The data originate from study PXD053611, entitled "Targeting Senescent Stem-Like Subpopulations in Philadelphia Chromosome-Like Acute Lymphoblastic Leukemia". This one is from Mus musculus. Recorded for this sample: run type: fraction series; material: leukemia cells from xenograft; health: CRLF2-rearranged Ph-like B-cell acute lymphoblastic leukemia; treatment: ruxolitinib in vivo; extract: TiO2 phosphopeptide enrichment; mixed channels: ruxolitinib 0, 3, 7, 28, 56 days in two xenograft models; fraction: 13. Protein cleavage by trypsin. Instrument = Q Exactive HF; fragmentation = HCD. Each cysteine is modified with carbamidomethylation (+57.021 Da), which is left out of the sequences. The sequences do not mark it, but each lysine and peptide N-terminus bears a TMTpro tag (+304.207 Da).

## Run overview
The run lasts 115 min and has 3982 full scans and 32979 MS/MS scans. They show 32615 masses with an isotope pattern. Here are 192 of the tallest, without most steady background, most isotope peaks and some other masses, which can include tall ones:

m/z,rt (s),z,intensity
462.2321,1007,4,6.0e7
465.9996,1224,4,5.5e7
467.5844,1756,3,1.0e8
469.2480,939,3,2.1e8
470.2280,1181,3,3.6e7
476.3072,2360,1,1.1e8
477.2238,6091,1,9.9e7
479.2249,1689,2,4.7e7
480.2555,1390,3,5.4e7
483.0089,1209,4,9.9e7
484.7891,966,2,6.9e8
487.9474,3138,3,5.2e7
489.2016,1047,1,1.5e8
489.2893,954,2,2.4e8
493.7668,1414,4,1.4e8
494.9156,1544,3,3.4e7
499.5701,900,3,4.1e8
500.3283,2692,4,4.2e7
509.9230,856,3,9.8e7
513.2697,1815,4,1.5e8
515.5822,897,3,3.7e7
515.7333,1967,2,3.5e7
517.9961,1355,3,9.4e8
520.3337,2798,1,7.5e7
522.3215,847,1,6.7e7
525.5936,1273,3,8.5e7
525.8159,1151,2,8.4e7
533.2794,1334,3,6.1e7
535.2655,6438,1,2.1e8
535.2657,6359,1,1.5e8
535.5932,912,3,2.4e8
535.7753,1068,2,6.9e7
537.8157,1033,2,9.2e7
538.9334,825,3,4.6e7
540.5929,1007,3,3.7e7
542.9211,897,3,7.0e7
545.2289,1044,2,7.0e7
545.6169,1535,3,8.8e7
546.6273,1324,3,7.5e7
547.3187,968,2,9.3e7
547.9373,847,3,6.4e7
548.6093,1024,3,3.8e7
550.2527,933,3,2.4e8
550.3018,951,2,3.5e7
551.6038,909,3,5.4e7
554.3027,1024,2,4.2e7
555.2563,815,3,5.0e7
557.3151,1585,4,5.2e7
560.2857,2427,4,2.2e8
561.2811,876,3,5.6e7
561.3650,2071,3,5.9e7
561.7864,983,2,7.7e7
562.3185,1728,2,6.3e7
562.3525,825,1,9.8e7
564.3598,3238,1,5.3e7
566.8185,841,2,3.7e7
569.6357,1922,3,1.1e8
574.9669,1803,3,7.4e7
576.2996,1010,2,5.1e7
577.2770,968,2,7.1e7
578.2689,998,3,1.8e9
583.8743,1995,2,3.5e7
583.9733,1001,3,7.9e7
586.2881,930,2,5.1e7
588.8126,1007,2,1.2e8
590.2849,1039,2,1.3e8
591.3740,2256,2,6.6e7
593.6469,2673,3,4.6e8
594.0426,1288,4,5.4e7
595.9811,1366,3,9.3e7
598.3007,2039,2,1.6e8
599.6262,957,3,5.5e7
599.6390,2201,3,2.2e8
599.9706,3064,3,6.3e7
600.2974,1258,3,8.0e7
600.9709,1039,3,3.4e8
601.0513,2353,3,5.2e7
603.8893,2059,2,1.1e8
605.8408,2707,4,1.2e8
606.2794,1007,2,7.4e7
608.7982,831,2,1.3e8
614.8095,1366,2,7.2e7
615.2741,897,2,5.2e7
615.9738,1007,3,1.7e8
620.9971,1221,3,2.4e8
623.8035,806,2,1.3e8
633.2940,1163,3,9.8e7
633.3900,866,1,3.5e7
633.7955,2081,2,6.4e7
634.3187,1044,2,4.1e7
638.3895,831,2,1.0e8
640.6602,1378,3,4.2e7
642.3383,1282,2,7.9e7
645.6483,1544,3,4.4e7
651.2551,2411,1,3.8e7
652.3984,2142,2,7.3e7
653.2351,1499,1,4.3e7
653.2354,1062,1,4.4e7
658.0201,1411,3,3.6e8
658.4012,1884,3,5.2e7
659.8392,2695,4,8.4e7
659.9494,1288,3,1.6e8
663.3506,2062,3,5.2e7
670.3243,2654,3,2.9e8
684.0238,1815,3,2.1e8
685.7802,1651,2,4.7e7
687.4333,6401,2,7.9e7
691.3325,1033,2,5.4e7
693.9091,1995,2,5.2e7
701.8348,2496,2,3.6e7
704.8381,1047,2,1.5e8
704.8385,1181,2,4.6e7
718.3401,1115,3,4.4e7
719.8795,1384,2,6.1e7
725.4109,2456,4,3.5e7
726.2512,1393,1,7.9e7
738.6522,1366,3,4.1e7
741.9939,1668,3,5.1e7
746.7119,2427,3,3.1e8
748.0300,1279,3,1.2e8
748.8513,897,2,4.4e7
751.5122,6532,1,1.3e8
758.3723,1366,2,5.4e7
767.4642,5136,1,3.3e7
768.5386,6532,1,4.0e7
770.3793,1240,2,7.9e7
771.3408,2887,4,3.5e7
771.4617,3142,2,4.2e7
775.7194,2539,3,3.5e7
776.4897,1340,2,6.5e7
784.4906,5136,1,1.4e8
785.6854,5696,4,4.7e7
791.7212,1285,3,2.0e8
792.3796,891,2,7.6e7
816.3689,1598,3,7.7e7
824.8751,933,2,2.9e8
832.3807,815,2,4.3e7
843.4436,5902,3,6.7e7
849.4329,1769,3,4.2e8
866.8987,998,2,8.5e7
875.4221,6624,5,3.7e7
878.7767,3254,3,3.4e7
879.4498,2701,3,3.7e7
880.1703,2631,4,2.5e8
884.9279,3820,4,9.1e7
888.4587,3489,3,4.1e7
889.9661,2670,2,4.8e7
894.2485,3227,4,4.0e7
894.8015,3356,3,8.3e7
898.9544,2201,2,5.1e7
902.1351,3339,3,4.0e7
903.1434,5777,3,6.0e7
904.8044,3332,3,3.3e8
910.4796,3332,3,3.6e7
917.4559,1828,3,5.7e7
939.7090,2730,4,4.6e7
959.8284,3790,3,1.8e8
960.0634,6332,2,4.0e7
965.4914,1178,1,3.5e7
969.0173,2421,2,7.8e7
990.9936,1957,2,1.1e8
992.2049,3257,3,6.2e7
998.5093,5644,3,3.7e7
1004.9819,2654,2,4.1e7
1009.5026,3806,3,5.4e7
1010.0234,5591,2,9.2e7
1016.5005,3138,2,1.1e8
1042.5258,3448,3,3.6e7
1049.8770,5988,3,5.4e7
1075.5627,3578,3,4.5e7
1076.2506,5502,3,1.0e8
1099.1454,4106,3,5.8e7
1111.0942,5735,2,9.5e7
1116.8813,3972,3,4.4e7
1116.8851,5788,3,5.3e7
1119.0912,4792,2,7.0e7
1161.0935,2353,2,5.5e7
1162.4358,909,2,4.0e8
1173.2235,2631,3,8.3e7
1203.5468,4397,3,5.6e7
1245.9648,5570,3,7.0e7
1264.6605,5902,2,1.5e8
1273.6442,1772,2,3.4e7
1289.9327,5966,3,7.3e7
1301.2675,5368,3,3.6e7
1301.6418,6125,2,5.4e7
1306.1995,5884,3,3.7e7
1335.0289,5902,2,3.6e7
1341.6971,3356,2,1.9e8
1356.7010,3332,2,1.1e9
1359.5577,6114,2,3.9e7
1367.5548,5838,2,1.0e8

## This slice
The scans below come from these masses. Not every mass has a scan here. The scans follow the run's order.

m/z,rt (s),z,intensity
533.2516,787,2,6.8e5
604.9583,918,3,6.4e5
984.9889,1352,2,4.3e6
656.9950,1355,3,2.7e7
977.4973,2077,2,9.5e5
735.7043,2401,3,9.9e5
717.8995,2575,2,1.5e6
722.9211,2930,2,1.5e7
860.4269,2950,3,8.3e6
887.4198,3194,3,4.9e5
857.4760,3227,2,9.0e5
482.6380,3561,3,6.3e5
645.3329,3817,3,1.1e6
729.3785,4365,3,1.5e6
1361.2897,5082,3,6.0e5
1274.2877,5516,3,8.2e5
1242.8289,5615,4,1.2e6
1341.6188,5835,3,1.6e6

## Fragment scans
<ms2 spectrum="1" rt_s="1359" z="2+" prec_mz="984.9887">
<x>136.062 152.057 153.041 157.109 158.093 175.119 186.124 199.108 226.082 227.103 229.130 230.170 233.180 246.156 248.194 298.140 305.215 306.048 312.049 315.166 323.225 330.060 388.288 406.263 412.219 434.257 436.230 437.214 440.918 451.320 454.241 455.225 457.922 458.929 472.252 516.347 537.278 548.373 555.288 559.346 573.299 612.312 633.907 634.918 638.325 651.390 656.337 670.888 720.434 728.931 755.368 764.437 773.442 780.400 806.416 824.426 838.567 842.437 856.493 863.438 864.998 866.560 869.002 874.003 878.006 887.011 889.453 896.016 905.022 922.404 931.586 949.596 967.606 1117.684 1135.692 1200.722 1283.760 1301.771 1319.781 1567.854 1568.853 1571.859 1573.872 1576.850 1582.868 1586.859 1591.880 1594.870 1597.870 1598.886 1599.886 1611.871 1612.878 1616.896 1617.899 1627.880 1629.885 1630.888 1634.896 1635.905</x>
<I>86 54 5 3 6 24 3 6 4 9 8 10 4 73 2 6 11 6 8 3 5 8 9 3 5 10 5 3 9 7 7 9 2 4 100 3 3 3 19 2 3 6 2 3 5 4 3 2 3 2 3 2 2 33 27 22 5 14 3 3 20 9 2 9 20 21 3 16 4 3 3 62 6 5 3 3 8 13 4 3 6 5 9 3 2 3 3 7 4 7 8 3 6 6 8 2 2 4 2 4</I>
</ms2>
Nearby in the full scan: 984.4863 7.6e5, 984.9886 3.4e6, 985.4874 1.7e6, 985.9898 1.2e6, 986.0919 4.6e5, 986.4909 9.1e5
Fragment matches: 157.109: y1-H2O; 158.093: y1-NH3; 175.119: y1; 229.130: y2-NH3; 246.156: y2; 298.140: int PEA; 305.215: cleaved tag; 406.263: a1; 434.257: b1; 454.241: y4-H2O; 455.225: y4-NH3; 472.252: y4; 555.288: y5-H3PO4; 559.346: b5-H3PO4^2; 656.337: y6-H3PO4; 824.426: y8-H3PO4; 838.567: a2; 866.560: b2; 922.404: y8; 949.596: b3-H3PO4; 1117.684: b5-H3PO4
Putative peptide: EKT(+79.97)PATT(+79.97)PEAR
Match confidence: 90%
Other candidates: EKT(+79.97)PAT(+79.97)TPEAR (prob. 10%)
Positional isomers that this scan does not fully resolve.

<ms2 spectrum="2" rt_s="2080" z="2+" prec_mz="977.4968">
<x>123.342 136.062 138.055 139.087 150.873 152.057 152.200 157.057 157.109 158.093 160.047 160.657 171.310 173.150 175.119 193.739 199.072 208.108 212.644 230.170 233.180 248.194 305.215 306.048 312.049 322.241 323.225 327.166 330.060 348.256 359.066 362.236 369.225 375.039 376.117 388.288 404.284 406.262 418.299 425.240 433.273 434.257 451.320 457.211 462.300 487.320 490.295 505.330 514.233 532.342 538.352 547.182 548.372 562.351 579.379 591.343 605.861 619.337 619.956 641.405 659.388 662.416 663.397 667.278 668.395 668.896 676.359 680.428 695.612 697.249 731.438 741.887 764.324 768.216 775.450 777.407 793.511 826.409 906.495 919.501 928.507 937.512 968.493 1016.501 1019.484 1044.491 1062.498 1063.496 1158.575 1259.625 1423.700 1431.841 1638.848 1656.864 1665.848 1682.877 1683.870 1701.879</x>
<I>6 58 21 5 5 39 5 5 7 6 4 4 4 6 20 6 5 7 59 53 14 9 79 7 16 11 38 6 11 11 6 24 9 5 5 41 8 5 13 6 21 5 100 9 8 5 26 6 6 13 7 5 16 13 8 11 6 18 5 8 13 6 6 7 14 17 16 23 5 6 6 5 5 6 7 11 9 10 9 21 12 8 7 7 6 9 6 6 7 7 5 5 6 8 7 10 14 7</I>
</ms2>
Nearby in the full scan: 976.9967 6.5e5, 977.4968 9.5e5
Fragment matches: 305.215: cleaved tag; 362.236: b1; 451.320: y1; 462.300: a2; 490.295: b2; 562.351: y2-NH3; 579.379: y2; 591.343: a3; 619.337: b3; 662.416: y3-H2O; 663.397: y3-NH3; 676.359: b4; 680.428: y3; 777.407: b5; 793.511: y4; 1062.498: b8-H3PO4; 1063.496: b8-H3PO4 iso1; 1158.575: y7-H2O; 1259.625: y8-H2O
Putative peptide: GQEGTS(+79.97)SEITQK selected as M+1
Match confidence: 60%
Other candidates: GQEGTSS(+79.97)EITQK selected as M+1 (prob. 35%)
Positional isomers that this scan does not fully resolve.

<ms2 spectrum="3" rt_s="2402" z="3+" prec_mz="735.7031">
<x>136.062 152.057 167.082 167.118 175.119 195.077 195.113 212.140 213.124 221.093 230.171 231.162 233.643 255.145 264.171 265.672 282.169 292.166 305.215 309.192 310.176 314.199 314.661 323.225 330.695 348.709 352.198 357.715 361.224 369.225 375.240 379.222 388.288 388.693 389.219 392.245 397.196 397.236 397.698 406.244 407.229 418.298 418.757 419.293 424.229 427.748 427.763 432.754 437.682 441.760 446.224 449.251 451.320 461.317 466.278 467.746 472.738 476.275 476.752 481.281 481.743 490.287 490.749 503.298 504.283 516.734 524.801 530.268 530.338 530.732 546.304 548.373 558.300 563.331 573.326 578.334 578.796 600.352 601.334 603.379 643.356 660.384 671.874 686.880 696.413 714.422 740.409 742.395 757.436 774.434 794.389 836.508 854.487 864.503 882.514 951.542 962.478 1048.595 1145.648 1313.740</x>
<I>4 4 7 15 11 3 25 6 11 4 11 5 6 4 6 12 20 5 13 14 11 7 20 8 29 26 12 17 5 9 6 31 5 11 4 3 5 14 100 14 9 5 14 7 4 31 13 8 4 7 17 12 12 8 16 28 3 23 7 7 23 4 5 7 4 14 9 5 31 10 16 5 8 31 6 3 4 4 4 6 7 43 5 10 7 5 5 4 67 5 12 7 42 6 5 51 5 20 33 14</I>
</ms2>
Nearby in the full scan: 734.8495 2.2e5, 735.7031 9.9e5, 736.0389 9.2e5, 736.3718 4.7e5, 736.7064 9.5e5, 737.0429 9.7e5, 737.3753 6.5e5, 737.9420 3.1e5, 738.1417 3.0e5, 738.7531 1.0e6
Fragment matches: 167.118: int PP-CO; 175.119: y1; 195.113: int PP; 231.162: b1^2; 233.643: y4^2; 255.145: y2-NH3; 265.672: b2-H3PO4^2; 282.169: y5^2; 292.166: int PPP; 305.215: cleaved tag; 314.199: b3-H3PO4^2; 314.661: b2^2; 330.695: y6^2; 352.198: y3-NH3; 369.225: y3; 379.222: y7^2; 389.219: int PPPP; 397.698: b4-H3PO4^2; 427.748: y8^2; 437.682: b4-H2O^2; 446.224: b5-H3PO4^2; 449.251: y4-NH3; 461.317: b1; 466.278: y4; 476.275: y9^2; 481.743: b6-H3PO4^2; 524.801: y10^2; 530.268: b7-H3PO4^2; 530.338: b2-H3PO4; 530.732: b6^2; 546.304: y5-NH3; 563.331: y5; 573.326: y11^2; 578.796: b8-H3PO4^2; 643.356: y6-NH3; 660.384: y6; 740.409: y7-NH3; 757.436: y7; 794.389: b4-H3PO4; 854.487: y8; 951.542: y9; 962.478: b6-H3PO4; 1048.595: y10; 1145.648: y11; 1313.740: y13
Putative peptide: RS(+79.97)PS(+79.97)PAPPPPPPPPPPR
Match confidence: 99%
Other candidates: n/a

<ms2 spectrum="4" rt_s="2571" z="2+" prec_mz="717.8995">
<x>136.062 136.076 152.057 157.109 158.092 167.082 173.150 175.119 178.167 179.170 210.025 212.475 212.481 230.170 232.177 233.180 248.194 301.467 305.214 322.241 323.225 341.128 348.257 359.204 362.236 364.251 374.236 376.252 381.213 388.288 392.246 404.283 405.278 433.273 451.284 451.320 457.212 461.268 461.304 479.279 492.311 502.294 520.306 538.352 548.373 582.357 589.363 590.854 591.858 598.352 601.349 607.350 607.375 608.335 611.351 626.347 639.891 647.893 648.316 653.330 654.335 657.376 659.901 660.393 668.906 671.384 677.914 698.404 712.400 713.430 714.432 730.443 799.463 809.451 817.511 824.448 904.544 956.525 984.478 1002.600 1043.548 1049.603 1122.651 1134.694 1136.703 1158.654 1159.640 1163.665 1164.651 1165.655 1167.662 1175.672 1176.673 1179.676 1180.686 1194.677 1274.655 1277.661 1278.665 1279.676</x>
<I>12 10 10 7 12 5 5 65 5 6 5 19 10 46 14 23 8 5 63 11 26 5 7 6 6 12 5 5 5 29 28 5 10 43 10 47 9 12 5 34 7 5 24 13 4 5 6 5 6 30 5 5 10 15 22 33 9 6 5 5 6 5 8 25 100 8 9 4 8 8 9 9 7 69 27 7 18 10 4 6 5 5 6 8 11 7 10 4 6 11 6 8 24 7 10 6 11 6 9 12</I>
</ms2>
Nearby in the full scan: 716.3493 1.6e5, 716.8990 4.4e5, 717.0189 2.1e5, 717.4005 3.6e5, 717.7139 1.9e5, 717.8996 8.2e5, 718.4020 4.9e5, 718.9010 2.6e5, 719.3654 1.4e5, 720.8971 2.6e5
Fragment matches: 305.214: cleaved tag; 364.251: a1; 392.246: b1; 451.284: a2; 451.320: y1; 461.268: b2-H2O; 479.279: b2; 598.352: a3; 608.335: b3-H2O; 611.351: y2; 626.347: b3; 712.400: y3; 809.451: y4; 824.448: b5; 956.525: y5; 984.478: b6; 1043.548: y6
Putative peptide: SSFPTCK
Match confidence: 99%
Other candidates: n/a

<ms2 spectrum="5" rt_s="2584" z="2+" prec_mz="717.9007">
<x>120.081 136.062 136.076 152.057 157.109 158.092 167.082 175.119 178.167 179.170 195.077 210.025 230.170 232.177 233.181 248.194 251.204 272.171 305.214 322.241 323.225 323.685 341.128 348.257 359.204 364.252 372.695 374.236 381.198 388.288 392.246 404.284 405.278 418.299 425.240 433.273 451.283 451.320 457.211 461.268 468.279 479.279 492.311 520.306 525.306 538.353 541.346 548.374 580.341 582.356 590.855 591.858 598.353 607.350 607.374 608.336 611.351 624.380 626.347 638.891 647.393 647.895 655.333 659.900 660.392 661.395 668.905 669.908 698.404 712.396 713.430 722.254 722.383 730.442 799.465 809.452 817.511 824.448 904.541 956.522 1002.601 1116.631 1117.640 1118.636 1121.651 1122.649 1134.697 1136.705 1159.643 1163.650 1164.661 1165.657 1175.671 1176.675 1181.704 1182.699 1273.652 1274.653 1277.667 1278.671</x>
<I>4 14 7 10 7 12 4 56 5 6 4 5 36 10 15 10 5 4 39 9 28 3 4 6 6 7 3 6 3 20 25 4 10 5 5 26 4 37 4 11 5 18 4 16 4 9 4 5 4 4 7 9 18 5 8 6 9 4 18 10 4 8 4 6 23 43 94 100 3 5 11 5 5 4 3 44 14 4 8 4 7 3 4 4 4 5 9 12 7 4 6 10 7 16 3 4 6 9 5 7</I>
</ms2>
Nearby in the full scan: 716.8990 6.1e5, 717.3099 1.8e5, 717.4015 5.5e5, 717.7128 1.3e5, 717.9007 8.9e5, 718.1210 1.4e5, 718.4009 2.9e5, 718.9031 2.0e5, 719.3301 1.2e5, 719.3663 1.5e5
The same precursor as scan 4 and at about the same time. Recurring here: scan 4's b2, b3, b5, y1, y2, y3, y4 and y5.
Fragment matches: 120.081: imm. F; 305.214: cleaved tag; 364.252: a1; 392.246: b1; 451.283: a2; 451.320: y1; 461.268: b2-H2O; 479.279: b2; 598.353: a3; 608.336: b3-H2O; 611.351: y2; 626.347: b3; 712.396: y3; 809.452: y4; 824.448: b5; 956.522: y5
Putative peptide: SSFPTCK
Match confidence: 99%
Other candidates: n/a

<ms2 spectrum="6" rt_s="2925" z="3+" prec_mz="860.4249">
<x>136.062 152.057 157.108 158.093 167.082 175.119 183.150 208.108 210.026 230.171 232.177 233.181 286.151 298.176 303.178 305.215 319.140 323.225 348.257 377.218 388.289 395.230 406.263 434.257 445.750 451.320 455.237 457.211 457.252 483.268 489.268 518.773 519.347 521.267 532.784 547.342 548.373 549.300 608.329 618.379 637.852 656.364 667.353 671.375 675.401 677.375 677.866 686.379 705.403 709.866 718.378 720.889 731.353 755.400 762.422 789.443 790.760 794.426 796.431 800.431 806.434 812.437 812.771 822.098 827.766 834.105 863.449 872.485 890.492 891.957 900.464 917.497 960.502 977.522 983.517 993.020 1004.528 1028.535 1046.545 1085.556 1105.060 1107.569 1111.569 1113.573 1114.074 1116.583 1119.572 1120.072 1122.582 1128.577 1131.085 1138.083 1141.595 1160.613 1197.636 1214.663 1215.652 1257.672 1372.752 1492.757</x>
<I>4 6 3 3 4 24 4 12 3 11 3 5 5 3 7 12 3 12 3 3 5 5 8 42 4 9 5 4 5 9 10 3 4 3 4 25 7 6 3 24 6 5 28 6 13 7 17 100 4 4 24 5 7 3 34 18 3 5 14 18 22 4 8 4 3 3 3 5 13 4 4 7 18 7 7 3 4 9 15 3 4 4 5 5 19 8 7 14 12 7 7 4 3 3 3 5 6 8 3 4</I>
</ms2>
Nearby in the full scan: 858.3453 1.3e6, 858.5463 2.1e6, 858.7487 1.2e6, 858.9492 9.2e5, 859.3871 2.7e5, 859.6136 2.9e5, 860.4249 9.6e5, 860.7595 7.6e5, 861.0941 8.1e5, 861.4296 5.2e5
Fragment matches: 157.108: y1-H2O; 158.093: y1-NH3; 175.119: y1; 286.151: y2-NH3; 298.176: int PLS; 303.178: y2; 305.215: cleaved tag; 395.230: int PPLS; 406.263: a1; 434.257: b1; 483.268: y4-CH4SO; 489.268: y9-CH4SO^2; 519.347: a2; 521.267: y9^2; 547.342: b2; 549.300: int PPLSPG; 618.379: b3; 667.353: y6-CH4SO; 675.401: b4; 686.379: y13-CH4SO^2; 709.866: y13-NH3^2; 718.378: y13^2; 731.353: y6; 789.443: b5; 827.766: parent-H3PO4^3; 872.485: b6-H2O; 890.492: b6; 960.502: b7-NH3; 977.522: b7; 1046.545: b8-H3PO4
Putative peptide: ELAGNTSS(+79.97)PPLSPGRPSPM(+15.99)QR
Match confidence: 95%
Other candidates: n/a

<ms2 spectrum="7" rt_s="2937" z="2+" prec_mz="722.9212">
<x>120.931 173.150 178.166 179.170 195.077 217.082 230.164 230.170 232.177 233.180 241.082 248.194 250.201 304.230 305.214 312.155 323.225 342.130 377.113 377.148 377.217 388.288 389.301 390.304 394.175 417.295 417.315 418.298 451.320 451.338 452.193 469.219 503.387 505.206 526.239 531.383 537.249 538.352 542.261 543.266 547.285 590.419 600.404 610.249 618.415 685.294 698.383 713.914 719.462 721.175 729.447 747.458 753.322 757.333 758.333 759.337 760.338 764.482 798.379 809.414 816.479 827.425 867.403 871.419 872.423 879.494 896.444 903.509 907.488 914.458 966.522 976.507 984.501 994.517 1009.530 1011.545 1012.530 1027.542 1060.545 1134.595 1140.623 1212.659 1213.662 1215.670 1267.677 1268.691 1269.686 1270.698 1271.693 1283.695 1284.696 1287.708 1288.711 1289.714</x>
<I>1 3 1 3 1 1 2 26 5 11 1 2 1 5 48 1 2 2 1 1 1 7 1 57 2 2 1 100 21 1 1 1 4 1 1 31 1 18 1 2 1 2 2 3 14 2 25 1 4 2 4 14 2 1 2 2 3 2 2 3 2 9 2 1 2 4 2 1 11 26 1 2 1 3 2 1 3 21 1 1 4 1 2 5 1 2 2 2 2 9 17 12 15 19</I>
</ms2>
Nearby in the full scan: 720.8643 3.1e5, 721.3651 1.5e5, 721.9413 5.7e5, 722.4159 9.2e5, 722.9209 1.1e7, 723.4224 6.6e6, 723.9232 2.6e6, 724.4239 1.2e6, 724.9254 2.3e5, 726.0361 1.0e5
Fragment matches: 217.082: int SE; 305.214: cleaved tag; 377.113: int SEC; 390.304: a1; 418.298: b1; 451.320: y1; 503.387: a2; 531.383: b2; 538.352: y2; 590.419: a3; 600.404: b3-H2O; 618.415: b3; 698.383: y3; 713.914: parent-H2O^2; 719.462: a4; 729.447: b4-H2O; 747.458: b4; 809.414: y4-H2O; 827.425: y4; 879.494: a5; 896.444: y5-H2O; 907.488: b5; 914.458: y5; 966.522: a6; 976.507: b6-H2O; 994.517: b6; 1009.530: y6-H2O; 1027.542: y6
Putative peptide: IISECSK
Match confidence: 95%
Other candidates: n/a

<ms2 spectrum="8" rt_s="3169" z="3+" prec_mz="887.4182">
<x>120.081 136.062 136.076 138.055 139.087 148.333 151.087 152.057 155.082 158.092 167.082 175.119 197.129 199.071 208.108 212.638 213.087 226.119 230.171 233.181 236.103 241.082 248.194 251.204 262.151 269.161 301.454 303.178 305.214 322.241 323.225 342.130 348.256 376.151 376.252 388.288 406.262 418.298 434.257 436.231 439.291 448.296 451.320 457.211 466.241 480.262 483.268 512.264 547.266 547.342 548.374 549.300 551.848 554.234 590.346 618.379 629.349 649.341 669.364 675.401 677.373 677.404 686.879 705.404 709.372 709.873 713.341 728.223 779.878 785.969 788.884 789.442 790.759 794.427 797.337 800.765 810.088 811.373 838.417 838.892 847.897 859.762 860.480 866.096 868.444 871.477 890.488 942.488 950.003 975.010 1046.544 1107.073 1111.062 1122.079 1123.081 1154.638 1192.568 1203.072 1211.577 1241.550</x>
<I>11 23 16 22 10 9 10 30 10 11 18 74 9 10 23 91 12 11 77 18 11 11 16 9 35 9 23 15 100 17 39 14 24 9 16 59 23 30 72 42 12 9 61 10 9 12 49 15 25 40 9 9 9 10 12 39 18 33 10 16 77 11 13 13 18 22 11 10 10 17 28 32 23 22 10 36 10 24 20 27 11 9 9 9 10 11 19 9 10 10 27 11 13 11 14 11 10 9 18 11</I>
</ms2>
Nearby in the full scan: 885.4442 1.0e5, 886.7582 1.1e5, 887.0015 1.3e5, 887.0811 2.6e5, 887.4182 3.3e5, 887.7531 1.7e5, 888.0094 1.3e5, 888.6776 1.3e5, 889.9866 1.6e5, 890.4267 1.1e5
Fragment matches: 158.092: y1-NH3; 175.119: y1; 303.178: y2; 305.214: cleaved tag; 406.262: a1; 434.257: b1; 483.268: y4-CH4SO; 512.264: y9-H3PO4^2; 547.266: y4; 547.342: b2; 549.300: int PPLSPG; 618.379: b3; 675.401: b4; 709.372: y13-H3PO4^2; 709.873: y13-H3PO4^2 iso1; 713.341: y6-H3PO4; 789.442: b5; 890.488: b6; 1046.544: b8-H3PO4
Putative peptide: ELAGNTSS(+79.97)PPLSPGRPS(+79.97)PM(+15.99)QR selected as M+1
Match confidence: 50%
Other candidates: ELAGNTS(+79.97)SPPLSPGRPS(+79.97)PM(+15.99)QR selected as M+1 (prob. 40%); ELAGNT(+79.97)SSPPLSPGRPS(+79.97)PM(+15.99)QR selected as M+1 (prob. 5%)
Positional isomers that this scan does not fully resolve.

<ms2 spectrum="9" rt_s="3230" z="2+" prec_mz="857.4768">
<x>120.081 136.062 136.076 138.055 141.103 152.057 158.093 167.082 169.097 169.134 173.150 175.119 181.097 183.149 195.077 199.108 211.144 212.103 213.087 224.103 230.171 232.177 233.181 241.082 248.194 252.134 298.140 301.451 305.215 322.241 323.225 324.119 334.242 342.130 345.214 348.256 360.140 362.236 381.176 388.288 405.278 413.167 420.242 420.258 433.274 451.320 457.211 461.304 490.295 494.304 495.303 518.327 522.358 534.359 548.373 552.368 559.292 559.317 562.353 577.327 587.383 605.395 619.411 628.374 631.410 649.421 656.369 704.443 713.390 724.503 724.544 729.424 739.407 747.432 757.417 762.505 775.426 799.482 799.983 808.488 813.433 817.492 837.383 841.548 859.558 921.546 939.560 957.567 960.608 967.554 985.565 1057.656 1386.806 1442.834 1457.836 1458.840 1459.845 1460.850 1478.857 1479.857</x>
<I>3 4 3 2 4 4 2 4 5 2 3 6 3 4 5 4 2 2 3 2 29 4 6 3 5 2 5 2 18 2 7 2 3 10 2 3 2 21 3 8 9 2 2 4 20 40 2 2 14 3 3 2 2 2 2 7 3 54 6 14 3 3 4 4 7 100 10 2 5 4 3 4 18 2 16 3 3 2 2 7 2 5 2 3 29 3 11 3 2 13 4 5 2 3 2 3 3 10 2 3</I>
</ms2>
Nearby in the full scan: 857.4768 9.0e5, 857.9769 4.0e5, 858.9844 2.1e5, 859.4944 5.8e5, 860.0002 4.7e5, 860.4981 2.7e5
Fragment matches: 181.097: int PT-H2O; 183.149: int PL-CO; 199.108: int PT; 211.144: int PL; 305.215: cleaved tag; 334.242: a1; 362.236: b1; 405.278: a2; 433.274: b2; 451.320: y1; 490.295: b3; 534.359: y2-H2O; 552.368: y2; 559.317: b4-H3PO4; 631.410: y3-H2O; 649.421: y3; 656.369: b5-H3PO4; 757.417: b6-H3PO4; 762.505: y4; 808.488: parent-H3PO4^2; 837.383: b6-H2O; 841.548: y5-H2O; 859.558: y5; 960.608: y6; 967.554: b8-H3PO4; 1057.656: y7
Putative peptide: GAGS(+79.97)PTPLPTK
Match confidence: 98%
Other candidates: n/a

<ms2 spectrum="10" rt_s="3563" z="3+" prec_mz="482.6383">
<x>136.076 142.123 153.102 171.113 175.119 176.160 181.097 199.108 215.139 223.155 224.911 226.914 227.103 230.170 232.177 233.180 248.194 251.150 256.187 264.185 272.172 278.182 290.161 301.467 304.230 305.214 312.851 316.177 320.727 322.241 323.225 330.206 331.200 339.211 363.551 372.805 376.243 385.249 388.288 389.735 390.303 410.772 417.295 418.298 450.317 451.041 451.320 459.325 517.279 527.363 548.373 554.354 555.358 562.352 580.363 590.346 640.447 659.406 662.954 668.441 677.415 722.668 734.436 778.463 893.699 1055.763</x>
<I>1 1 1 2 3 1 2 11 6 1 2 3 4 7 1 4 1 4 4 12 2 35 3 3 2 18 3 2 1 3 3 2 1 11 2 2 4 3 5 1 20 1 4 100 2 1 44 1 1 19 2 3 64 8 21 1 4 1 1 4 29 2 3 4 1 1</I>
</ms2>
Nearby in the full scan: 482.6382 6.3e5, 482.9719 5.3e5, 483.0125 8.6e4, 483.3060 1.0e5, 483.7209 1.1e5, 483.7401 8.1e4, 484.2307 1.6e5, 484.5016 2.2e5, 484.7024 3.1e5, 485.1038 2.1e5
Fragment matches: 171.113: int TP-CO; 181.097: int TP-H2O; 199.108: int TP; 215.139: int IT; 223.155: int HI-CO; 227.103: int PE; 251.150: int HI; 278.182: b2^2; 305.214: cleaved tag; 330.206: y3-H2O^2; 339.211: y3^2; 376.243: b4-H2O^2; 385.249: b4^2; 389.735: y4^2; 390.303: a1; 418.298: b1; 451.320: y1; 527.363: a2; 555.358: b2; 562.352: y2-H2O; 580.363: y2; 640.447: a3; 659.406: y3-H2O; 668.441: b3; 677.415: y3; 778.463: y4
Putative peptide: LHITPEK
Match confidence: 99%
Other candidates: n/a

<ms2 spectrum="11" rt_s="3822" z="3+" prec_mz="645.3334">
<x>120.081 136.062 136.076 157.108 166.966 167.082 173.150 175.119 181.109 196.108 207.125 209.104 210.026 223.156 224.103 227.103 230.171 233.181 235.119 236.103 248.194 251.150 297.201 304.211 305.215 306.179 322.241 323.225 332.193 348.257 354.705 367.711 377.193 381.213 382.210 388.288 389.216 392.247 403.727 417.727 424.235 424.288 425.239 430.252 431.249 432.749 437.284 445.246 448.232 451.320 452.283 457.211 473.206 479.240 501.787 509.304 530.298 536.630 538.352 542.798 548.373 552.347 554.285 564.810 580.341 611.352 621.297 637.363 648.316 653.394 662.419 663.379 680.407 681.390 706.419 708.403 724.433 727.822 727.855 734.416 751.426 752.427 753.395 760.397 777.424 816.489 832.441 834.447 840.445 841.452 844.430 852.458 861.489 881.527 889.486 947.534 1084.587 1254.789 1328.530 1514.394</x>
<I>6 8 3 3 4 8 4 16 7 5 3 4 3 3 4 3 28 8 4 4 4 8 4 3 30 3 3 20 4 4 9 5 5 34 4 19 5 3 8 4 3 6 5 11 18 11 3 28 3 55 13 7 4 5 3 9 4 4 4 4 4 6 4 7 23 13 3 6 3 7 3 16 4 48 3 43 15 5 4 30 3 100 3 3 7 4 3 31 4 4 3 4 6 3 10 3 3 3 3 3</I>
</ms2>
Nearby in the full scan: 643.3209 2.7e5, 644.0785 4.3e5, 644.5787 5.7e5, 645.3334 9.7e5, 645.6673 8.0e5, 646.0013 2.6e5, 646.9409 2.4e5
Fragment matches: 120.081: imm. F; 181.109: int AH-CO; 209.104: int AH; 223.156: int HL-CO; 251.150: int HL; 305.215: cleaved tag; 306.179: y2^2; 354.705: y3^2; 389.216: y4-H3PO4^2; 417.727: y5-H3PO4^2; 424.288: a1; 445.246: b6^2; 451.320: y1; 452.283: b1; 501.787: b7^2; 509.304: b2; 530.298: b8^2; 542.798: y7-H3PO4^2; 552.347: a3; 564.810: b9-H3PO4^2; 580.341: b3; 611.352: y2; 653.394: a4; 663.379: b4-H2O; 681.390: b4; 708.403: y3; 724.433: a5; 734.416: b5-H2O; 752.427: b5; 777.424: y4-H3PO4; 834.447: y5-H3PO4; 861.489: a6; 889.486: b6; 947.534: y6-H3PO4; 1084.587: y7-H3PO4
Putative peptide: FGATAHLGS(+79.97)PCK
Match confidence: 99%
Other candidates: n/a

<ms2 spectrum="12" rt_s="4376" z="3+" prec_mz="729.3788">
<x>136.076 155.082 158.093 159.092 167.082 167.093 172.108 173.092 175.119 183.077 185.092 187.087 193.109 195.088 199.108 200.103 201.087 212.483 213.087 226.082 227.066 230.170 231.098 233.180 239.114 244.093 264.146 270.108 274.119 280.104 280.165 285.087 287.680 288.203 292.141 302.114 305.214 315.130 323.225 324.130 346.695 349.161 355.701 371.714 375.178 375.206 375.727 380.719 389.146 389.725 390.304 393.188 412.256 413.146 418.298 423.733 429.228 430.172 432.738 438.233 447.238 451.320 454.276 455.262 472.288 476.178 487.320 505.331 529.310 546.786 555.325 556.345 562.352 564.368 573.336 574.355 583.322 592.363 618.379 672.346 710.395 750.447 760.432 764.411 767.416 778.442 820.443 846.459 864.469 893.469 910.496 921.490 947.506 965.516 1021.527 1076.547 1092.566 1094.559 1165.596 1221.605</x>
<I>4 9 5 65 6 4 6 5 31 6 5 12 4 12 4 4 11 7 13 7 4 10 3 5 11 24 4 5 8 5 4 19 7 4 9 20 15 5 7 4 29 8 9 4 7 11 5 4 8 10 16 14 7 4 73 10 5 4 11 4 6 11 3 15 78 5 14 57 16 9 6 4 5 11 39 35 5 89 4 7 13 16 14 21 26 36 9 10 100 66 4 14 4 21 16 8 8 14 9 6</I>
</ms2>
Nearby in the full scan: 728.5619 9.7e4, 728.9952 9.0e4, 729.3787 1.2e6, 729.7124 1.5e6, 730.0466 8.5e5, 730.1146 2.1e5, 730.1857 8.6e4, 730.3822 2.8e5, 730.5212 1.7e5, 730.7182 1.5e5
Fragment matches: 155.082: int PG; 158.093: y1-NH3; 159.092: imm. W; 167.082: int PS-H2O; 167.093: int GH-CO; 172.108: int QA-CO; 173.092: int AE-CO; 175.119: y1; 183.077: int AE-H2O; 185.092: int PS; 195.088: int GH; 199.108: int TP; 200.103: int QA; 201.087: int AE; 213.087: int ET-H2O; 231.098: int ET; 239.114: int HT; 244.093: int DQ; 274.119: int SW; 288.203: y2; 292.141: int PGH; 302.114: int WD; 305.214: cleaved tag; 315.130: int DQA; 346.695: y6-H2O^2; 355.701: y6^2; 375.206: y7-H2O^2; 389.146: int SWD; 390.304: a1; 393.188: int TPGH; 418.298: b1; 423.733: y8-H2O^2; 430.172: int WDQ; 432.738: y8^2; 454.276: y4-H2O; 455.262: y4-NH3; 472.288: y4; 476.178: int SSWD; 487.320: b2-H2O; 505.331: b2; 555.325: y5-H2O; 564.368: a3; 573.336: y5; 574.355: b3-H2O; 592.363: b3; 710.395: y6; 750.447: a4; 760.432: b4-H2O; 767.416: y7; 778.442: b4; 846.459: y8-H2O; 864.469: y8; 893.469: b5; 947.506: y9-H2O; 965.516: y9; 1021.527: b6; 1076.547: y10-H2O; 1092.566: b7; 1094.559: y10; 1165.596: y11; 1221.605: b8
Putative peptide: LSSWDQAETPGHTPSLR
Match confidence: 99%
Other candidates: n/a

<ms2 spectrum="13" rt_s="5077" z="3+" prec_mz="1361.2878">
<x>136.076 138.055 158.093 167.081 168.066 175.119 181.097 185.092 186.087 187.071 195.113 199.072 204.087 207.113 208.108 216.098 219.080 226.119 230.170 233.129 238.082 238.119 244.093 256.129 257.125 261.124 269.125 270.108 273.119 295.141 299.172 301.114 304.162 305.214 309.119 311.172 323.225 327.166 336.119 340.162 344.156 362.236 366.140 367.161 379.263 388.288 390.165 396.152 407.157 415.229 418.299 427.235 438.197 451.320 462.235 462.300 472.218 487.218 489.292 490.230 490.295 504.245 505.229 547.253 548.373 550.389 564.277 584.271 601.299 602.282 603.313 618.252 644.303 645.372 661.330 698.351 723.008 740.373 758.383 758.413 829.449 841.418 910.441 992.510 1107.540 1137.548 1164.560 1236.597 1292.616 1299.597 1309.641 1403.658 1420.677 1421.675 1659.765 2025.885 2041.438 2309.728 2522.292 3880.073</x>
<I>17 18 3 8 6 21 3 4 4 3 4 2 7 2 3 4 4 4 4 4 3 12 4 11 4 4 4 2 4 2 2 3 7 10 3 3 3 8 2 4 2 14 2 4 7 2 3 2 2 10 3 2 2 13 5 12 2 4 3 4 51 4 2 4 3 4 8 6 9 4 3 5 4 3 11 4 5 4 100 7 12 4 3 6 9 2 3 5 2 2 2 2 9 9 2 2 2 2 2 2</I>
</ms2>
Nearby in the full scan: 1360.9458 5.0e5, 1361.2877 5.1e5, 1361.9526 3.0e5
Fragment matches: 136.076: imm. Y; 158.093: y1-NH3; 167.081: int PS-H2O; 175.119: y1; 185.092: int PS; 186.087: int GQ; 195.113: int PP; 216.098: int SQ; 219.080: int SM; 226.119: int QP; 233.129: int PY-CO; 238.119: int PSA-H2O; 256.129: int PSA; 257.125: int QGA; 261.124: int PY; 273.119: int SQG; 299.172: int GAVA; 304.162: y2; 305.214: cleaved tag; 327.166: int PSAA; 336.119: int YDG; 344.156: int GTGQ; 362.236: b1; 390.165: int PYE; 407.157: int AYDG; 462.300: a2; 487.218: int PPYE; 490.230: int PSAAY; 490.295: b2; 547.253: y4-NH3; 564.277: y4; 584.271: int PPPYE; 603.313: int PSAAYL; 644.303: y5-NH3; 661.330: y5; 740.373: y6-H2O; 758.383: y6; 841.418: y7-H3PO4; 1137.548: b9; 2041.438: parent^2
Putative peptide: GQPGSAYDGTGQPSAAYLSMSQGAVANANST(+79.97)PPPYER
Match confidence: 60%
Other candidates: GQPGSAYDGTGQPSAAYLSMS(+79.97)QGAVANANSTPPPYER (prob. 10%); GQPGSAYDGTGQPSAAYLS(+79.97)MSQGAVANANSTPPPYER (prob. 5%); GQPGSAYDGTGQPS(+79.97)AAYLSMSQGAVANANSTPPPYER (prob. 5%)
Positional isomers that this scan does not fully resolve.

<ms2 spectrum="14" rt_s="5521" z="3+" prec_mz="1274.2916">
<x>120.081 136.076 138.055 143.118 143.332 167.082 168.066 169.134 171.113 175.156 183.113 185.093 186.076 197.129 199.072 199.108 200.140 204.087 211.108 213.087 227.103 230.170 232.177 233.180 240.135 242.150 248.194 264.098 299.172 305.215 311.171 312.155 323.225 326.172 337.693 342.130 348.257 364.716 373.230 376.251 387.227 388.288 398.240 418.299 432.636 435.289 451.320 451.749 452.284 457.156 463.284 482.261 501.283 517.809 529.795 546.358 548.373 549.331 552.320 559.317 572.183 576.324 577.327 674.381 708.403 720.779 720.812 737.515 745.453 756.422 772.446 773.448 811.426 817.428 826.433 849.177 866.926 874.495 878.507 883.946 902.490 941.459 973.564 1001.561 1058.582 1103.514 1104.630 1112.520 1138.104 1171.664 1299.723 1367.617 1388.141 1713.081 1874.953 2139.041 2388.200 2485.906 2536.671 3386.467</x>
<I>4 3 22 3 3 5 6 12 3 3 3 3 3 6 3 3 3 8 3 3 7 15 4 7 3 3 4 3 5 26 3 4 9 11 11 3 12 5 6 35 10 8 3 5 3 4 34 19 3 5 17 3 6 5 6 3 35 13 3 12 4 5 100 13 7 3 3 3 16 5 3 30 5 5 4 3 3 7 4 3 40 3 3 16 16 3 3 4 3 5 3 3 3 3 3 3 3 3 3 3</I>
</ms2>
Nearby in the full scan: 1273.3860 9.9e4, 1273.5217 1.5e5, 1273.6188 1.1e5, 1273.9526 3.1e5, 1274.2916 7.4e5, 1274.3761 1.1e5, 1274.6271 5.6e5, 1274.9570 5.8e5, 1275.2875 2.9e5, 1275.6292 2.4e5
Fragment matches: 143.118: int GI-CO; 169.134: int PV-CO; 171.113: int GI; 197.129: int PV; 199.108: int TP; 227.103: int PE; 242.150: int IQ; 299.172: int GIQ; 305.215: cleaved tag; 311.171: int NPV; 326.172: int PVE; 342.130: int PED; 348.257: a1; 376.251: b1; 398.240: int VGIQ; 435.289: a2; 451.320: y1; 457.156: int PEDD; 463.284: b2; 482.261: int PVEVG; 517.809: y6^2; 548.373: y2; 549.331: a3; 552.320: y7-H3PO4^2; 559.317: b3-H2O; 572.183: int PEDDD; 577.327: b3; 674.381: b4; 708.403: y3; 745.453: a5; 756.422: b5-NH3; 773.448: b5; 826.433: y12-H3PO4^2; 874.495: a6; 878.507: y5; 883.946: y13-H3PO4^2; 902.490: b6; 941.459: y14-H3PO4^2; 973.564: a7; 1001.561: b7; 1058.582: b8; 1171.664: b9; 1299.723: b10
Putative peptide: ASNPVEVGIQVTPEDDDCLSTSS(+79.97)RGICPK selected as M+1
Match confidence: 45%
Other candidates: ASNPVEVGIQVTPEDDDCLS(+79.97)TSSRGICPK selected as M+1 (prob. 25%); ASNPVEVGIQVTPEDDDCLSTS(+79.97)SRGICPK selected as M+1 (prob. 20%); ASNPVEVGIQVTPEDDDCLST(+79.97)SSRGICPK selected as M+1 (prob. 10%)
Positional isomers that this scan does not fully resolve.

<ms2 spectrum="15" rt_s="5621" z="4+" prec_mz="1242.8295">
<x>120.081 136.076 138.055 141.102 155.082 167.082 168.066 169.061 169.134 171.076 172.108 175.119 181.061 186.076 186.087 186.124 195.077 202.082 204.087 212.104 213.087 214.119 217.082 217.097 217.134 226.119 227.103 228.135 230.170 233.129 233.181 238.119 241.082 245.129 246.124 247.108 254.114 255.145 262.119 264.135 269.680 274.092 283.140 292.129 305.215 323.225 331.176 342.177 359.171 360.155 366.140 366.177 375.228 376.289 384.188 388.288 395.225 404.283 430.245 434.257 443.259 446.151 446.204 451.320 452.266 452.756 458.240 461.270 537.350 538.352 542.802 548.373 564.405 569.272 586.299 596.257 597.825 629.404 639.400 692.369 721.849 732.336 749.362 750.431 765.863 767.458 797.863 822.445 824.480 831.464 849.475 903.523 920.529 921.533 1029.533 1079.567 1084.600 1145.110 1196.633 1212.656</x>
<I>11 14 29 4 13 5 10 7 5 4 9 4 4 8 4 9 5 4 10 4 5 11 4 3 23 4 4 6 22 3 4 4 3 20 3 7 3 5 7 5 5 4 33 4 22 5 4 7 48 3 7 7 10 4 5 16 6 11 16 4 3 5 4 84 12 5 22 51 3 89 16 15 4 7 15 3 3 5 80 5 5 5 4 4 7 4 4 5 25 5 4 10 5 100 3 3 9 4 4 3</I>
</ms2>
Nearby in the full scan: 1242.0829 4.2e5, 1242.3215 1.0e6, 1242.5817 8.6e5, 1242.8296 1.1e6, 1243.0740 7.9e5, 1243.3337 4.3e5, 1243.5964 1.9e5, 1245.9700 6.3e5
Fragment matches: 120.081: imm. F; 136.076: imm. Y; 155.082: int PG; 186.087: int GQ; 186.124: int NV-CO; 202.082: int NS; 214.119: int NV; 217.134: int PF-CO; 228.135: int VQ; 245.129: int PF; 262.119: int FN; 264.135: int QY-CO; 269.680: y2^2; 283.140: int PGQ; 292.129: int QY; 305.215: cleaved tag; 342.177: int NVQ; 359.171: int PFN; 375.228: y4-H2O^2; 376.289: a1; 384.188: int PGQT; 404.283: b1; 446.204: int QYPG; 451.320: y1; 452.266: y6-H2O^2; 452.756: y6-NH3^2; 458.240: int PFNV; 461.270: y6^2; 538.352: y2; 542.802: y7^2; 586.299: int PFNVQ; 597.825: y8-H2O^2; 629.404: b3-H2O; 639.400: y3; 749.362: int PFNVQY; 750.431: y4-NH3; 767.458: y4; 824.480: y5; 831.464: b5-H2O; 849.475: b5; 903.523: y6-H2O; 921.533: y6; 1084.600: y7; 1212.656: y8
Putative peptide: VRSSDM(+15.99)DQQDDMLSGMENSNVS(+79.97)ENDIPFNVQYPGQTSK selected as M+1
Match confidence: 25%
Other candidates: VRSSDM(+15.99)DQQDDMLSGMENS(+79.97)NVSENDIPFNVQYPGQTSK selected as M+1 (prob. 20%); VRSSDM(+15.99)DQQDDMLS(+79.97)GMENSNVSENDIPFNVQYPGQTSK selected as M+1 (prob. 10%); VRSSDMDQQDDM(+15.99)LS(+79.97)GMENSNVSENDIPFNVQYPGQTSK selected as M+1 (prob. 10%)
Positional isomers that this scan does not fully resolve.

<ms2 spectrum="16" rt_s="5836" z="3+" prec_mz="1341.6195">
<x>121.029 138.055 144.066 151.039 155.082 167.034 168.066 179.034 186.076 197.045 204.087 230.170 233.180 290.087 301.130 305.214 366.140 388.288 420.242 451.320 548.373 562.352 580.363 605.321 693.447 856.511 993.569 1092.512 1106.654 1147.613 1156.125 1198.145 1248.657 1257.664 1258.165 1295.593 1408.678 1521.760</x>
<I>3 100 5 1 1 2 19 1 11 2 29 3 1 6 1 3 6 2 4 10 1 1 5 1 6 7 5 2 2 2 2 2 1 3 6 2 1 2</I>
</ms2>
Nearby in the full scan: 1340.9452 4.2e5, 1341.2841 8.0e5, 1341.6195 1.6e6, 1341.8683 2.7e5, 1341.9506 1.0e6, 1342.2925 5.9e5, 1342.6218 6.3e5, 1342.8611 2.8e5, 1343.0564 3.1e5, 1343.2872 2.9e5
Fragment matches: 138.055: HexNAc fragment oxonium; 144.066: HexNAc fragment oxonium; 168.066: HexNAc-2H2O oxonium; 186.076: HexNAc-H2O oxonium; 204.087: HexNAc oxonium; 301.130: int HY; 305.214: cleaved tag; 366.140: HexHexNAc oxonium; 420.242: b1; 451.320: y1; 562.352: y2-H2O; 580.363: y2; 605.321: b3; 693.447: y3; 856.511: y4; 993.569: y5; 1092.512: b7; 1106.654: y6; 1156.125: Y0^2; 1257.664: Y1^2; 1258.165: Y1^2 iso1
Putative peptide: DNATQEEILHYLEK carrying about 1712 Da of N-glycan of unsettled composition
Match confidence: 90%
Other candidates: n/a

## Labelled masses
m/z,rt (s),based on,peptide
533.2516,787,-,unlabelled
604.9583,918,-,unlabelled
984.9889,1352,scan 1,EKT(+79.97)PATT(+79.97)PEAR (site uncertain)
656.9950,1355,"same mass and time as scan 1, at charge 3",EKT(+79.97)PATT(+79.97)PEAR (site uncertain)
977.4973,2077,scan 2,GQEGTS(+79.97)SEITQK selected as M+1 (site uncertain)
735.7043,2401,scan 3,RS(+79.97)PS(+79.97)PAPPPPPPPPPPR
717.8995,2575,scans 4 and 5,SSFPTCK
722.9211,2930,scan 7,IISECSK
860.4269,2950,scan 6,ELAGNTSS(+79.97)PPLSPGRPSPM(+15.99)QR
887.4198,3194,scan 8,ELAGNTSS(+79.97)PPLSPGRPS(+79.97)PM(+15.99)QR selected as M+1 (site uncertain)
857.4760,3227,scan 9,GAGS(+79.97)PTPLPTK
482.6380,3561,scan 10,LHITPEK
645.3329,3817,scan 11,FGATAHLGS(+79.97)PCK
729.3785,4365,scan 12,LSSWDQAETPGHTPSLR
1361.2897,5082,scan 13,GQPGSAYDGTGQPSAAYLSMSQGAVANANST(+79.97)PPPYER (uncertain)
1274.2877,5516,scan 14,ASNPVEVGIQVTPEDDDCLSTSS(+79.97)RGICPK selected as M+1 (site uncertain)
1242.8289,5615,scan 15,VRSSDM(+15.99)DQQDDMLSGMENSNVS(+79.97)ENDIPFNVQYPGQTSK selected as M+1 (only a guess)
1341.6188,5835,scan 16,DNATQEEILHYLEK carrying about 1712 Da of N-glycan of unsettled composition